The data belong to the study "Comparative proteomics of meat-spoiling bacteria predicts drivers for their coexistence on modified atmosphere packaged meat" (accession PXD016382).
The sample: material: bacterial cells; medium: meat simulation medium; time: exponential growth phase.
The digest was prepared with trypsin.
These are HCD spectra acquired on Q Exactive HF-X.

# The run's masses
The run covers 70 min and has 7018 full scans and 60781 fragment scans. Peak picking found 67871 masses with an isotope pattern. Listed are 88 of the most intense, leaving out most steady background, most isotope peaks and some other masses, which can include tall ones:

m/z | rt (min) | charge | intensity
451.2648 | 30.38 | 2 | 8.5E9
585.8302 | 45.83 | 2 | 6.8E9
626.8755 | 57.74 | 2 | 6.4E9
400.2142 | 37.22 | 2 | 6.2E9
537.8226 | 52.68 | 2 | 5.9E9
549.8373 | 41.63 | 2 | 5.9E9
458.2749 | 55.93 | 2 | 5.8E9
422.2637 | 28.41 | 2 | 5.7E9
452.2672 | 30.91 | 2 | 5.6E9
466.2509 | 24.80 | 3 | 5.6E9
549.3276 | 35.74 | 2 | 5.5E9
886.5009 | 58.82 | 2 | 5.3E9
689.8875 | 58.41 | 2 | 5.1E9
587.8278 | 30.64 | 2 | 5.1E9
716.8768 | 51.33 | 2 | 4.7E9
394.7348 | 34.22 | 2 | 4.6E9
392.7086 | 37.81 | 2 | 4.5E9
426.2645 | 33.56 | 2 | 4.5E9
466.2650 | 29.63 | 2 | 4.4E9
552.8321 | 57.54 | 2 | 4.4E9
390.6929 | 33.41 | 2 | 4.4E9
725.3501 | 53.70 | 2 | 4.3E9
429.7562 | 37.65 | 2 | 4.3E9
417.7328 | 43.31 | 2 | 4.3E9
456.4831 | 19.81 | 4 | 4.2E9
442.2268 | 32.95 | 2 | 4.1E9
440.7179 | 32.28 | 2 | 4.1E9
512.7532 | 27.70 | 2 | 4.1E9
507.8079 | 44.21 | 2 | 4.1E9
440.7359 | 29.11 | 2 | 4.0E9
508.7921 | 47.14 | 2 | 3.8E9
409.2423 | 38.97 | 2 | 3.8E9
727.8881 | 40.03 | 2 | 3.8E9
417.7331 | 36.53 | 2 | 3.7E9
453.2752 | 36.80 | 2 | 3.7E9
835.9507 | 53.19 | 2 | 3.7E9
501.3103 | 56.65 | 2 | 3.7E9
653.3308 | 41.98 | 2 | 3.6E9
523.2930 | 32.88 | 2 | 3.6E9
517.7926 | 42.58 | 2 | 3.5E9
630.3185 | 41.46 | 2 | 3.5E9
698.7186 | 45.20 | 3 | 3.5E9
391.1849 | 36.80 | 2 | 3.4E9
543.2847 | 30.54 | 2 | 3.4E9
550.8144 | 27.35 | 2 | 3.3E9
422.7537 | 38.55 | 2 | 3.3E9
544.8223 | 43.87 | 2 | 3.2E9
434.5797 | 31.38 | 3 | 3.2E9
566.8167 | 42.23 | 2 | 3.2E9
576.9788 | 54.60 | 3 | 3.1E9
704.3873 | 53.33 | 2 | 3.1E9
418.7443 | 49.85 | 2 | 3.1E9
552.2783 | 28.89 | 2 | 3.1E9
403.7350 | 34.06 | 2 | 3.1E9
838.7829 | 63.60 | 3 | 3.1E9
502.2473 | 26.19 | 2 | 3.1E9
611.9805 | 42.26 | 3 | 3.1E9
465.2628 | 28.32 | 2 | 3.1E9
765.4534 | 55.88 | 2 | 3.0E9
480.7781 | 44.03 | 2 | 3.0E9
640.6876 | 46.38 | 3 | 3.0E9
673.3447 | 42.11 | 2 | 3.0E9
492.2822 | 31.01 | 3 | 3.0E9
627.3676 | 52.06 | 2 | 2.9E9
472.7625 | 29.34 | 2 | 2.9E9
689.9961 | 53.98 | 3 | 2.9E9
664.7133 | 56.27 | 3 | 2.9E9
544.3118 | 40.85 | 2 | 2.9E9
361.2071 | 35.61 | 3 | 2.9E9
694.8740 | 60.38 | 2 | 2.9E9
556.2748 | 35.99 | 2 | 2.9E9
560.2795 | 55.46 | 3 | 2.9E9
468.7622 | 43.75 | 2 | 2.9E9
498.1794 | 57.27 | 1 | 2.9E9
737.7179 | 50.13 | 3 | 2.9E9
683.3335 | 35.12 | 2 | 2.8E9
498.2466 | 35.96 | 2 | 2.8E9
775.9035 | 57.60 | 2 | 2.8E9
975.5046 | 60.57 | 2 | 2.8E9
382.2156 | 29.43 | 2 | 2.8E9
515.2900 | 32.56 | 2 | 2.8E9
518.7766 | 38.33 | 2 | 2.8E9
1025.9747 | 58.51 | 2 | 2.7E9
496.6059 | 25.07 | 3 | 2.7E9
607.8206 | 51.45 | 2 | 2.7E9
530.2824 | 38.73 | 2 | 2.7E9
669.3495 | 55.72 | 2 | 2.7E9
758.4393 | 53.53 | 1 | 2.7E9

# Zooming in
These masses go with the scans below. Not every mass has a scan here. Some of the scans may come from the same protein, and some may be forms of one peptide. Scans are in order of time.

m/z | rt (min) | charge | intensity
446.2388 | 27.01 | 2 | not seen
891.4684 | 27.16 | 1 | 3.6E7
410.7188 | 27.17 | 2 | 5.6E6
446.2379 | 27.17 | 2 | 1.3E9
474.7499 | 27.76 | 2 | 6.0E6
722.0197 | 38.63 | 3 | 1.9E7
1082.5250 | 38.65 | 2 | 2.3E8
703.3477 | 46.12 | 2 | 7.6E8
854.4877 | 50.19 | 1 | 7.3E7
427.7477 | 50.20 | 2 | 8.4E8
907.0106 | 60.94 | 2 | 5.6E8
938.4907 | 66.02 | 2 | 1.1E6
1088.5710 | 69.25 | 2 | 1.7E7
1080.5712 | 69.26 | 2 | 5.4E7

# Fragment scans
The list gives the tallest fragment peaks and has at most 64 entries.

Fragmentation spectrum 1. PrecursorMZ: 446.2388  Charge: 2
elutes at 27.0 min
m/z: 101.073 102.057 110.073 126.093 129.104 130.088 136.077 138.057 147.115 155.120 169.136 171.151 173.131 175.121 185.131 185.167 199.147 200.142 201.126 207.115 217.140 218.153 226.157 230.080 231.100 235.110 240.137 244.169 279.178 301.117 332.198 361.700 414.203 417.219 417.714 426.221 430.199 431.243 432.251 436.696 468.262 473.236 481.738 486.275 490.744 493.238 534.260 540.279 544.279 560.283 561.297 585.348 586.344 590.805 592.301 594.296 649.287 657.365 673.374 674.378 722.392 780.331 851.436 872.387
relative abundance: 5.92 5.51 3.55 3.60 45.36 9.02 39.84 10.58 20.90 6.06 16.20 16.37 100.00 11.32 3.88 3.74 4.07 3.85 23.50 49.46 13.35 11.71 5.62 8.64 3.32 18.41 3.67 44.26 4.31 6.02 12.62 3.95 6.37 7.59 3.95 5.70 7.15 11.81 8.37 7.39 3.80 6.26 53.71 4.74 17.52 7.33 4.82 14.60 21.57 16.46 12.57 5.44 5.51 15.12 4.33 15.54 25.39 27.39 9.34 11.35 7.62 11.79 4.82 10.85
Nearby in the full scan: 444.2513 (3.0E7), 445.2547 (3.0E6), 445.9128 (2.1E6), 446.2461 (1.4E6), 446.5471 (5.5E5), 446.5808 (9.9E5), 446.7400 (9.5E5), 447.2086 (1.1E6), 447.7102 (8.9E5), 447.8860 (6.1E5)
Candidate: AYIANDPK
Reliability: high
Protein: Elongation factor G (fusA, A0AB35FZQ1)
Marked peaks: 129.104: y1-H2O | 130.088: y1-NH3 | 136.077: imm(Y) | 147.115: y1 | 207.115: a2 | 226.157: y2-H2O | 235.110: b2 | 244.169: y2 | 301.117: int(AND) | 414.203: int(IAND) | 544.279: y5 | 657.365: y6

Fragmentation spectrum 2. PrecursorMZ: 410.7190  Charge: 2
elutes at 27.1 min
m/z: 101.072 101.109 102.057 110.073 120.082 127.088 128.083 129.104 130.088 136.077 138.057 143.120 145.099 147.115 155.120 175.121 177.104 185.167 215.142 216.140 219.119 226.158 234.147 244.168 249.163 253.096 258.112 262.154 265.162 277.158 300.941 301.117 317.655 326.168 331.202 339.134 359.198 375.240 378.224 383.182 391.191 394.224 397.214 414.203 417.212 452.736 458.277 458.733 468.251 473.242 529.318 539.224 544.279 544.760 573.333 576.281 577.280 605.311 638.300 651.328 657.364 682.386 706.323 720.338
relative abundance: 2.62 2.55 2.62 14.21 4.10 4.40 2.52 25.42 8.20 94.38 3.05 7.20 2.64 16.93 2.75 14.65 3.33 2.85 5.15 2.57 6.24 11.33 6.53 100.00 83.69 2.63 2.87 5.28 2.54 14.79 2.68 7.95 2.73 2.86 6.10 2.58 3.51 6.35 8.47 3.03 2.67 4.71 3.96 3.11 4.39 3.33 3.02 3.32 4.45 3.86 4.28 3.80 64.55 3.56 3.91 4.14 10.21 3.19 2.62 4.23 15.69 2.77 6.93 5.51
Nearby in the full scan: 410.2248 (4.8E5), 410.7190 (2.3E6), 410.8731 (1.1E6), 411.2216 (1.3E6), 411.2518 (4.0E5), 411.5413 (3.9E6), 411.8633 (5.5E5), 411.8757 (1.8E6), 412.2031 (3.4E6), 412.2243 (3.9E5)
Compared with scan 1, this peptide measures about 71.04 Da lighter. Recurring here: that scan's y1, y2, y5 and y6.
Candidate: YIANDPK
Reliability: high
Protein: Elongation factor G (fusA, A0AB35FZQ1)
Marked peaks: 101.109: imm(K) | 129.104: y1-H2O | 130.088: y1-NH3 | 136.077: imm(Y) | 147.115: y1 | 226.158: y2-H2O | 244.168: y2 | 249.163: a2 | 277.158: b2 | 301.117: int(AND) | 359.198: y3 | 414.203: int(IAND) | 473.242: y4 | 544.279: y5 | 657.364: y6

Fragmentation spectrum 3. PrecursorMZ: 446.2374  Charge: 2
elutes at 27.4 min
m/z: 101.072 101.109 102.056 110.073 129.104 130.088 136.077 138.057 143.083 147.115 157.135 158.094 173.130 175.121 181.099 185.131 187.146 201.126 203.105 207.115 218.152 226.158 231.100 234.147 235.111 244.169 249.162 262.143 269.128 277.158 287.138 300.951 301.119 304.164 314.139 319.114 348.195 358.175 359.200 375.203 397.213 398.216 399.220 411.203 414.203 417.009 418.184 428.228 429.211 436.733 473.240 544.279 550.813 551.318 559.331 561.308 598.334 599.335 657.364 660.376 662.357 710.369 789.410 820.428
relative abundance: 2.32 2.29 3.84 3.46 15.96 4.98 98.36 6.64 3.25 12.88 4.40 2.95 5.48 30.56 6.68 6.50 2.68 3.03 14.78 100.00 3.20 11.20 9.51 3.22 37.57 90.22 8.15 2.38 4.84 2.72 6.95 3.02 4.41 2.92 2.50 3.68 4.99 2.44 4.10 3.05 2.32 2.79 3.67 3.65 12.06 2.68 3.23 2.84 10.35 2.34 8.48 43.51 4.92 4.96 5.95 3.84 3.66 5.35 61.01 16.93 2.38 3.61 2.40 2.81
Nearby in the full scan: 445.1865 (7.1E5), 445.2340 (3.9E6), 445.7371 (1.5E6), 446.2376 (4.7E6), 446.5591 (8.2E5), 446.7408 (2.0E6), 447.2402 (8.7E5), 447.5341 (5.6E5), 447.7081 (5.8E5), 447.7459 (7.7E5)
Same precursor as scan 1 and at about the same time. The peaks in common include that scan's b2, y1, y2, y5 and y6.
Candidate: AYIANDPK
Reliability: high
Protein: Elongation factor G (fusA, A0AB35FZQ1)
Marked peaks: 101.109: imm(K) | 129.104: y1-H2O | 130.088: y1-NH3 | 136.077: imm(Y) | 147.115: y1 | 157.135: int(IA-CO) | 185.131: int(IA) | 207.115: a2 | 226.158: y2-H2O | 235.111: b2 | 244.169: y2 | 249.162: int(YI-CO) | 277.158: int(YI) | 301.119: int(AND) | 348.195: b3 | 359.200: y3 | 414.203: int(IAND) | 473.240: y4 | 544.279: y5 | 657.364: y6 | 820.428: y7

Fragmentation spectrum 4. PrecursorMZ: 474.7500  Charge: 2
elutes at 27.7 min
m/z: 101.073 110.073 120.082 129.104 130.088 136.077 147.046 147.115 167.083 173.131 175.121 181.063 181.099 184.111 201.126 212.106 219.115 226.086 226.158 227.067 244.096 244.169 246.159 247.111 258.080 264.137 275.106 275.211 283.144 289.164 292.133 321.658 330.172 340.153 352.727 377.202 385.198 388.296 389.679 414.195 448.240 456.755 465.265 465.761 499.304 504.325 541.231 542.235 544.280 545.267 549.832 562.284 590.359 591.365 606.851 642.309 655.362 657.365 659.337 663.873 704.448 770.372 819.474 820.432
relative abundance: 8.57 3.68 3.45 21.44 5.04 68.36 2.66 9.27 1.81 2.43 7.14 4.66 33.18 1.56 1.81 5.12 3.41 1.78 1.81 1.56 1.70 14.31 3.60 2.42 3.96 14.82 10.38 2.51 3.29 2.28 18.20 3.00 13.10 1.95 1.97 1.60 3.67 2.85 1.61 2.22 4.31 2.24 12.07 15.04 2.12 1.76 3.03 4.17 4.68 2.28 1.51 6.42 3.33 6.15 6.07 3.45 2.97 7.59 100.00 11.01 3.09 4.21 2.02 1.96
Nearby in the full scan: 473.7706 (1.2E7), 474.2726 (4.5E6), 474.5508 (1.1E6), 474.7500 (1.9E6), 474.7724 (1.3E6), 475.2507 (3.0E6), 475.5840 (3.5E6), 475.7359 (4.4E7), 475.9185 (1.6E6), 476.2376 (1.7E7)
Relative to scan 1, the neutral mass is about 57.02 Da heavier. The peaks in common include that scan's y1, y2, y5 and y6. Moved by the same mass: that scan's b2 to 292.133.
Candidate: [Carbamidomethyl]-AYIANDPK
Reliability: medium
Protein: Elongation factor G (fusA, A0AB35FZQ1), if the peptide is right
Marked peaks: 101.073: a1 | 129.104: y1-H2O | 130.088: y1-NH3 | 136.077: imm(Y) | 147.115: y1 | 226.158: y2-H2O | 244.169: y2 | 264.137: a2 | 292.133: b2 | 544.280: y5 | 657.365: y6 | 820.432: y7

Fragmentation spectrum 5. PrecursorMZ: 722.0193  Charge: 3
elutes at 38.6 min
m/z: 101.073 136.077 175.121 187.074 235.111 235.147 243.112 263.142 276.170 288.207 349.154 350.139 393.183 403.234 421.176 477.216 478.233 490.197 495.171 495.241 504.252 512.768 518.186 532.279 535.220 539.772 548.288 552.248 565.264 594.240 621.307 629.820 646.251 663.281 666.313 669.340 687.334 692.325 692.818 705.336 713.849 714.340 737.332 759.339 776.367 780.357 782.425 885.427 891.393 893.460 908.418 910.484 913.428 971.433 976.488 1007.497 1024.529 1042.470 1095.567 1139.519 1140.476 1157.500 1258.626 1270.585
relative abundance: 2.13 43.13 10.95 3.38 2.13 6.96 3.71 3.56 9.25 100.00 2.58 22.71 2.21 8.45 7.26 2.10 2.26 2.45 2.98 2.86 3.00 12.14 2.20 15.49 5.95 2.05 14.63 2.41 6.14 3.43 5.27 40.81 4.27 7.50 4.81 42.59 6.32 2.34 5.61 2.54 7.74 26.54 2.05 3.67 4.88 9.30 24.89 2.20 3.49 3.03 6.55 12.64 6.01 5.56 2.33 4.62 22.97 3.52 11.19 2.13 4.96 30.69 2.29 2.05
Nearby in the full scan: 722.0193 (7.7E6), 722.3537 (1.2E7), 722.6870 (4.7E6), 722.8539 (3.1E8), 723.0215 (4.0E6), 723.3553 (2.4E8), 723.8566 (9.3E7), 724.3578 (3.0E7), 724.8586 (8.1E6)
Candidate: VYTGTLQSGSYVQNTSSDTR
Reliability: fairly high
Protein: Elongation factor G (fusA, A0AB35FZQ1)
Marked peaks: 101.073: imm(Q) | 136.077: imm(Y) | 175.121: y1 | 235.147: a2 | 263.142: b2 | 276.170: y2 | 478.233: y4 | 495.241: y9-H2O^2+ | 504.252: b5-H2O | 565.264: y5 | 666.313: y6 | 692.325: y13-H2O^2+ | 780.357: y7 | 891.393: y8-NH3 | 908.418: y8 | 976.488: b10-H2O | 1007.497: y9
Probably co-isolated: ADYANQLHEDLR (2+, m/z 722.85): 187.074: b2 | 288.207: y2 | 350.139: b3 | 403.234: y3 | 421.176: b4 | 532.279: y4 | 535.220: b5 | 663.281: b6 | 669.340: y5 | 776.367: b7 | 782.425: y6 | 910.484: y7 | 913.428: b8 | 1024.529: y8 | 1042.470: b9 | 1095.567: y9 | 1157.500: b10 | 1258.626: y10 | 1270.585: b11

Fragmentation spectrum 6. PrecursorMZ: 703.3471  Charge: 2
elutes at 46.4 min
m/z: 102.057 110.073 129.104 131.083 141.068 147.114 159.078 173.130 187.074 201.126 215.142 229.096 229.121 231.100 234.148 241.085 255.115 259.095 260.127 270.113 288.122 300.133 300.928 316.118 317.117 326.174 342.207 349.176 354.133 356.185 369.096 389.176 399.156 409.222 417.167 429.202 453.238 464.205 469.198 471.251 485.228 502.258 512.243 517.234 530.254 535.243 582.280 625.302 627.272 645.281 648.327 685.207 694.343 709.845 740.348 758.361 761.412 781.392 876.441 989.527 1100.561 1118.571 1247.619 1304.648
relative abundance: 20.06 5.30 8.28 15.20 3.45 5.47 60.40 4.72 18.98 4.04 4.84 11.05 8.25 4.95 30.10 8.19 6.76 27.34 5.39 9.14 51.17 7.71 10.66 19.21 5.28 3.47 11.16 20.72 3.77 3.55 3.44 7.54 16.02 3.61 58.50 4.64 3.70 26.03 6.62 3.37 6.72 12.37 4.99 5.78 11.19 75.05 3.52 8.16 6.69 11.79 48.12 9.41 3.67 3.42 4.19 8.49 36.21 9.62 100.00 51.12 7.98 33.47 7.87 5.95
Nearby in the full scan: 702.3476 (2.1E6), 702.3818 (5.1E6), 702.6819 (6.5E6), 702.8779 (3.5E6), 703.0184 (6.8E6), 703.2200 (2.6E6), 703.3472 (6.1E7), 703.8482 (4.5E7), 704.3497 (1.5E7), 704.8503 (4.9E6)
Candidate: TGEEIDLIADDSK
Reliability: high
Protein: Elongation factor G (fusA, A0AB35FZQ1)
Marked peaks: 102.057: imm(E) | 129.104: y1-H2O | 131.083: a2 | 141.068: b2-H2O | 147.114: y1 | 159.078: b2 | 187.074: int(GE) | 201.126: int(ID-CO) | 229.121: int(ID) | 231.100: int(EE-CO) | 234.148: y2 | 241.085: int(EE-H2O) | 259.095: int(EE) | 260.127: a3 | 270.113: b3-H2O | 288.122: b3 | 316.118: int(GEE) | 342.207: int(IDL) | 349.176: y3 | 399.156: b4-H2O | 417.167: b4 | 429.202: int(GEEI) | 464.205: y4 | 471.251: int(EIDL) | 502.258: a5 | 512.243: b5-H2O | 517.234: y5-H2O | 530.254: b5 | 535.243: y5 | 627.272: b6-H2O | 645.281: b6 | 648.327: y6 | 694.343: parent-H2O^2+ | 740.348: b7-H2O | 758.361: b7 | 761.412: y7 | 876.441: y8 | 989.527: y9 | 1100.561: y10-H2O | 1118.571: y10 | 1247.619: y11 | 1304.648: y12

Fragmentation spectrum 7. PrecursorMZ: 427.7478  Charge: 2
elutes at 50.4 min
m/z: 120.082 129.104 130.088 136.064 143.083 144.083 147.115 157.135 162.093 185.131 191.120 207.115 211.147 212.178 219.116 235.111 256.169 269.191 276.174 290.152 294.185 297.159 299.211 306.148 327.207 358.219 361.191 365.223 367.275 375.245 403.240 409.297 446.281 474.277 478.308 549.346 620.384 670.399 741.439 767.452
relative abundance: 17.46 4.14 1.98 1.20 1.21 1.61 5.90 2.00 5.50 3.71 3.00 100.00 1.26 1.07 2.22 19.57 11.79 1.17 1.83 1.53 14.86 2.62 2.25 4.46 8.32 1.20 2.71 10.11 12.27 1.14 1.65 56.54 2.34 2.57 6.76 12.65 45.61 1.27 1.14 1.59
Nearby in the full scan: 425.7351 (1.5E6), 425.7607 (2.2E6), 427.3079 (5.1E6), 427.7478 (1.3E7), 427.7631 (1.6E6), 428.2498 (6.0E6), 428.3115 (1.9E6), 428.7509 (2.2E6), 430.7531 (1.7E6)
Candidate: SFAALAFK
Reliability: high
Protein: Elongation factor G (fusA, A0AB35FZQ1)
Marked peaks: 120.082: imm(F) | 129.104: y1-H2O | 130.088: y1-NH3 | 143.083: int(AA) | 147.115: y1 | 157.135: int(AL-CO) | 185.131: int(AL) | 191.120: int(FA-CO) | 207.115: a2 | 219.116: int(FA) | 235.111: b2 | 256.169: int(AAL) | 276.174: y2-H2O | 290.152: int(FAA) | 294.185: y2 | 306.148: b3 | 327.207: int(AALA) | 365.223: y3 | 403.240: int(FAAL) | 478.308: y4 | 549.346: y5 | 620.384: y6 | 767.452: y7

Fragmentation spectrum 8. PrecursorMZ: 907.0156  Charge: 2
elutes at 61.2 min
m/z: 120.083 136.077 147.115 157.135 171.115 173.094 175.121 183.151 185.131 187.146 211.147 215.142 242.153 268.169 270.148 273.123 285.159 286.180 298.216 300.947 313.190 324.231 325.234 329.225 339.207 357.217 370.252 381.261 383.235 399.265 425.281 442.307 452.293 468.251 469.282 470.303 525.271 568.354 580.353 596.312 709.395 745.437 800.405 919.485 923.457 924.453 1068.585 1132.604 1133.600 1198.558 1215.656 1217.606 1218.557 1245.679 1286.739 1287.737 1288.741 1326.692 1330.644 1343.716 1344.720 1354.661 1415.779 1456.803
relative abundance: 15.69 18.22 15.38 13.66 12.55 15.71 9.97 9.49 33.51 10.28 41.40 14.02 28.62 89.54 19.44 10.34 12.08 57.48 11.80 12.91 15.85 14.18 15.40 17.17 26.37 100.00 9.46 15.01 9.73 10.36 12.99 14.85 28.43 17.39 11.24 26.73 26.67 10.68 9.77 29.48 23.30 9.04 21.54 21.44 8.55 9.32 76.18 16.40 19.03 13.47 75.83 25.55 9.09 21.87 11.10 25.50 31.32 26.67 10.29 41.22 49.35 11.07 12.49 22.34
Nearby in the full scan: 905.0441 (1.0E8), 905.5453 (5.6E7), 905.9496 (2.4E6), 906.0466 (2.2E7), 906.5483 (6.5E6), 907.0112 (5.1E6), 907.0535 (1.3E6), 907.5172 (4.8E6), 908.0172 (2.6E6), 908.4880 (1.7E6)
Candidate: ATLALQFYPVLAGSAYK
Reliability: fairly high
Protein: Elongation factor G (fusA, A0AB35FZQ1)
Marked peaks: 120.083: imm(F) | 136.077: imm(Y) | 147.115: y1 | 173.094: b2 | 187.146: int(TL-CO) | 215.142: int(TL) | 268.169: b3-H2O | 286.180: b3 | 298.216: int(LAL) | 313.190: int(ALQ) | 329.225: a4 | 339.207: b4-H2O | 357.217: b4 | 399.265: int(TLAL) | 442.307: a5 | 452.293: b5-H2O | 468.251: y4 | 470.303: b5 | 525.271: y5 | 580.353: b6-H2O | 596.312: y6 | 709.395: y7 | 745.437: b7 | 1068.585: y10 | 1215.656: y11 | 1288.741: b12 | 1326.692: y12-NH3 | 1343.716: y12 | 1344.720: y12 iso1 | 1415.779: b14-NH3 | 1456.803: y13
Probably co-isolated: LAGGVAVINVGAATETELK (2+, m/z 907.01): 185.131: b2 | 242.153: b3 | 469.282: b6 | 568.354: b7 | 919.485: y9 | 1132.604: y11 | 1245.679: y12

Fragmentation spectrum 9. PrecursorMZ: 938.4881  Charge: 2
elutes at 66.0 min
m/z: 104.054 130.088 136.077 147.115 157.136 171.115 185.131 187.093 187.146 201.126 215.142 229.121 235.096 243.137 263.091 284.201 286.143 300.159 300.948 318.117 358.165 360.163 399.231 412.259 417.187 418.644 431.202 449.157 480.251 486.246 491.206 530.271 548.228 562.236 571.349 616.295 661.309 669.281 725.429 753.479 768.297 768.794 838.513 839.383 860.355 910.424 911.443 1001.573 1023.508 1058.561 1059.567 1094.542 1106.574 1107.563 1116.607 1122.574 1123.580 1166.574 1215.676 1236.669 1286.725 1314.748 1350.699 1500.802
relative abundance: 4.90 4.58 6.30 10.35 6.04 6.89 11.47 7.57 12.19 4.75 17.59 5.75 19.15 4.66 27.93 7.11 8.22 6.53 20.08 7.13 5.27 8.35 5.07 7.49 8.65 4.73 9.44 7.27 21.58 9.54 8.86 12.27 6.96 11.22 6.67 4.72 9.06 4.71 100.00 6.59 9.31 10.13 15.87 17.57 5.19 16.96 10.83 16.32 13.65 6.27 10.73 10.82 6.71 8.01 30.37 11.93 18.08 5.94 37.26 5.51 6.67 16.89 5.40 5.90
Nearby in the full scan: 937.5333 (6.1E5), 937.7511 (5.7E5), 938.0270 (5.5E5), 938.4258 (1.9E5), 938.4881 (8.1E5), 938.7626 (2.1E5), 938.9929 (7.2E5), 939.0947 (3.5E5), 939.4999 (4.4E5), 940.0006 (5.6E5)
Candidate: MMLDAVVDYLPGPLDVK
Reliability: fairly high
Protein: Elongation factor G (fusA, A0AB35FZQ1)
Marked peaks: 104.054: imm(M) | 130.088: y1-NH3 | 136.077: imm(Y) | 147.115: y1 | 171.115: int(AV) | 201.126: int(LD-CO) | 229.121: int(LD) | 235.096: a2 | 263.091: b2 | 286.143: int(DAV) | 300.159: int(LDA) | 358.165: b3-H2O | 360.163: int(MLD) | 399.231: int(LDAV) | 431.202: int(MLDA) | 480.251: int(PGPLD) | 491.206: b4 | 562.236: b5 | 571.349: y5 | 661.309: b6 | 725.429: y7 | 838.513: y8 | 1001.573: y9 | 1116.607: y10 | 1215.676: y11 | 1314.748: y12 | 1500.802: y14

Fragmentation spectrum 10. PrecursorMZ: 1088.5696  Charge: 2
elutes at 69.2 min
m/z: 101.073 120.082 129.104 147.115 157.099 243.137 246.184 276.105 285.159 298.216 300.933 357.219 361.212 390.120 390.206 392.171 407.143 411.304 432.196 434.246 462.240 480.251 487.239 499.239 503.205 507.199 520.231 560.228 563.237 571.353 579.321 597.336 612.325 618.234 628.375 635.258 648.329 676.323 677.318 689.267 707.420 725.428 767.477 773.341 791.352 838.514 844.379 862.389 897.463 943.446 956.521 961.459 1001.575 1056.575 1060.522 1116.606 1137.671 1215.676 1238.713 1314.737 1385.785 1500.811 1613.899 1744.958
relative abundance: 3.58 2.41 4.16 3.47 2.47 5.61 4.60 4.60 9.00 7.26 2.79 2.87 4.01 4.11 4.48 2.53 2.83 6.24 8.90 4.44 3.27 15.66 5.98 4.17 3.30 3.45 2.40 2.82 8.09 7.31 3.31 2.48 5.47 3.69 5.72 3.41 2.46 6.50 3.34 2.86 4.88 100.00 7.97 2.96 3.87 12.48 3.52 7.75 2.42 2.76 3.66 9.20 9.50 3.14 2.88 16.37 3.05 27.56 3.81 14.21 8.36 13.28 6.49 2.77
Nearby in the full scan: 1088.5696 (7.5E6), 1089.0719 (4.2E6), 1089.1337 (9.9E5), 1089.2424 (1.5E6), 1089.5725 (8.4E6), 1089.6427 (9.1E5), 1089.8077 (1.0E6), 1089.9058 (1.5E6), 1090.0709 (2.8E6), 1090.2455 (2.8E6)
Compared with scan 9, this peptide measures about 300.16 Da heavier. Recurring here: scan 9's y5, y7, y8, y9, y10, y11, y12 and y14. Moved by the same mass: scan 9's b4 to 791.352 (b7 here), b5 to 862.389 (b8 here), b6 to 961.459 (b9 here).
Candidate: GVQM[Oxidation]MLDAVVDYLPGPLDVK
Reliability: high
Protein: Elongation factor G (fusA, A0AB35FZQ1)
Marked peaks: 101.073: imm(Q) | 129.104: a2 | 147.115: y1 | 157.099: b2 | 246.184: y2 | 276.105: int(QM[Oxidation]) | 285.159: b3 | 361.212: y3 | 392.171: int(M[Oxidation]ML) | 407.143: int(QM[Oxidation]M) | 432.196: b4 | 480.251: int(PGPLD) | 499.239: b5-CH4SO | 507.199: int(M[Oxidation]MLD) | 520.231: int(QM[Oxidation]ML) | 563.237: b5 | 571.353: y5 | 579.321: int(PGPLDV) | 612.325: b6-CH4SO | 628.375: y6 | 648.329: a6 | 676.323: b6 | 707.420: y7-H2O | 725.428: y7 | 773.341: b7-H2O | 791.352: b7 | 838.514: y8 | 844.379: b8-H2O | 862.389: b8 | 897.463: b9-CH4SO | 943.446: b9-H2O | 961.459: b9 | 1001.575: y9 | 1056.575: parent-CH4SO^2+ | 1060.522: b10 | 1116.606: y10 | 1215.676: y11 | 1314.737: y12 | 1385.785: y13 | 1500.811: y14 | 1613.899: y15

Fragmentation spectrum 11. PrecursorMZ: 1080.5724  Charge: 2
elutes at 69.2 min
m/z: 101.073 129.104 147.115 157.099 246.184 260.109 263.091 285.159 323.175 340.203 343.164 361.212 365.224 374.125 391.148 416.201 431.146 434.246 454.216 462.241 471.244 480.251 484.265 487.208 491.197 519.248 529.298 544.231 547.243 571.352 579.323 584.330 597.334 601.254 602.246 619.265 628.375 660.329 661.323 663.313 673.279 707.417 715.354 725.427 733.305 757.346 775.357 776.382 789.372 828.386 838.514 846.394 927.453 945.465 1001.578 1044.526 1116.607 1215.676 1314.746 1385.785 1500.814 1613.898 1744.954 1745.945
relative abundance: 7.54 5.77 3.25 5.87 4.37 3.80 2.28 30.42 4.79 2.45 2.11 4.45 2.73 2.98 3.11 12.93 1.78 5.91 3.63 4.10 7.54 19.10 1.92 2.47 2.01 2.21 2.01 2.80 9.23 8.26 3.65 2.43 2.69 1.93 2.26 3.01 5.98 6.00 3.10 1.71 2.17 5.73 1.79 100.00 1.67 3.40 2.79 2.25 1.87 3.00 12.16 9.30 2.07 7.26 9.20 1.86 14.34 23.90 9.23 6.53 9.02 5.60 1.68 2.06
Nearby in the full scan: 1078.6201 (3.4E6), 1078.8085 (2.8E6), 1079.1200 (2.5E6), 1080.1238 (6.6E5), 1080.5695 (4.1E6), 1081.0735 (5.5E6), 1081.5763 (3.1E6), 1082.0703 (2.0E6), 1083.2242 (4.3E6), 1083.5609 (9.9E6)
Relative to scan 10, this peptide measures about 15.99 Da lighter. Shared peaks include scan 10's y8, y9, y10, y11, y12, y13, y14 and y15. Shifted by that mass: scan 10's b4 to 416.201, b5 to 547.243, b6 to 660.329, b7 to 775.357, b8 to 846.394.
Candidate: GVQMMLDAVVDYLPGPLDVK
Reliability: high
Protein: Elongation factor G (fusA, A0AB35FZQ1)
Marked peaks: 101.073: imm(Q) | 129.104: a2 | 147.115: y1 | 157.099: b2 | 246.184: y2 | 260.109: int(QM) | 263.091: int(MM) | 285.159: b3 | 361.212: y3 | 365.224: int(LPGP) | 416.201: b4 | 480.251: int(PGPLD) | 519.248: a5 | 547.243: b5 | 571.352: y5 | 579.323: int(PGPLDV) | 628.375: y6 | 660.329: b6 | 707.417: y7-H2O | 725.427: y7 | 757.346: b7-H2O | 775.357: b7 | 828.386: b8-H2O | 838.514: y8 | 846.394: b8 | 927.453: b9-H2O | 945.465: b9 | 1001.578: y9 | 1044.526: b10 | 1116.607: y10 | 1215.676: y11 | 1314.746: y12 | 1385.785: y13 | 1500.814: y14 | 1613.898: y15 | 1744.954: y16 | 1745.945: y16 iso1

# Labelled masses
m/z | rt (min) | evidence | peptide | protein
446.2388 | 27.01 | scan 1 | AYIANDPK | fusA
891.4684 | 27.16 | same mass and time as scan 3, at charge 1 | AYIANDPK | fusA
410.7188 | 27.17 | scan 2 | YIANDPK | fusA
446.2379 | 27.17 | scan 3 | AYIANDPK | fusA
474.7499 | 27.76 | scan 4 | [Carbamidomethyl]-AYIANDPK (uncertain) | fusA, if the peptide is right
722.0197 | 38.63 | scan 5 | VYTGTLQSGSYVQNTSSDTR | fusA
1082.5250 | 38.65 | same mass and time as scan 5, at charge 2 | VYTGTLQSGSYVQNTSSDTR | fusA
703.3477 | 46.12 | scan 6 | TGEEIDLIADDSK | fusA
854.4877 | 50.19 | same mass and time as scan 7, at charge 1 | SFAALAFK | fusA
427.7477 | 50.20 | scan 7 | SFAALAFK | fusA
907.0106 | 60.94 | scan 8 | ATLALQFYPVLAGSAYK | fusA
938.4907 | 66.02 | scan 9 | MMLDAVVDYLPGPLDVK | fusA
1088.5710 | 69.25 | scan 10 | GVQM[Oxidation]MLDAVVDYLPGPLDVK | fusA
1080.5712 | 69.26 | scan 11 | GVQMMLDAVVDYLPGPLDVK | fusA

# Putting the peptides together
- Scans 1, 2, 3, 5, 6, 7, 8, 9, 10 and 11: 8 peptides of Elongation factor G (fusA, A0AB35FZQ1). These scans cover residues 257-273, 276-324 and 339-358 of its 703 residues. Scan 4 may belong here too.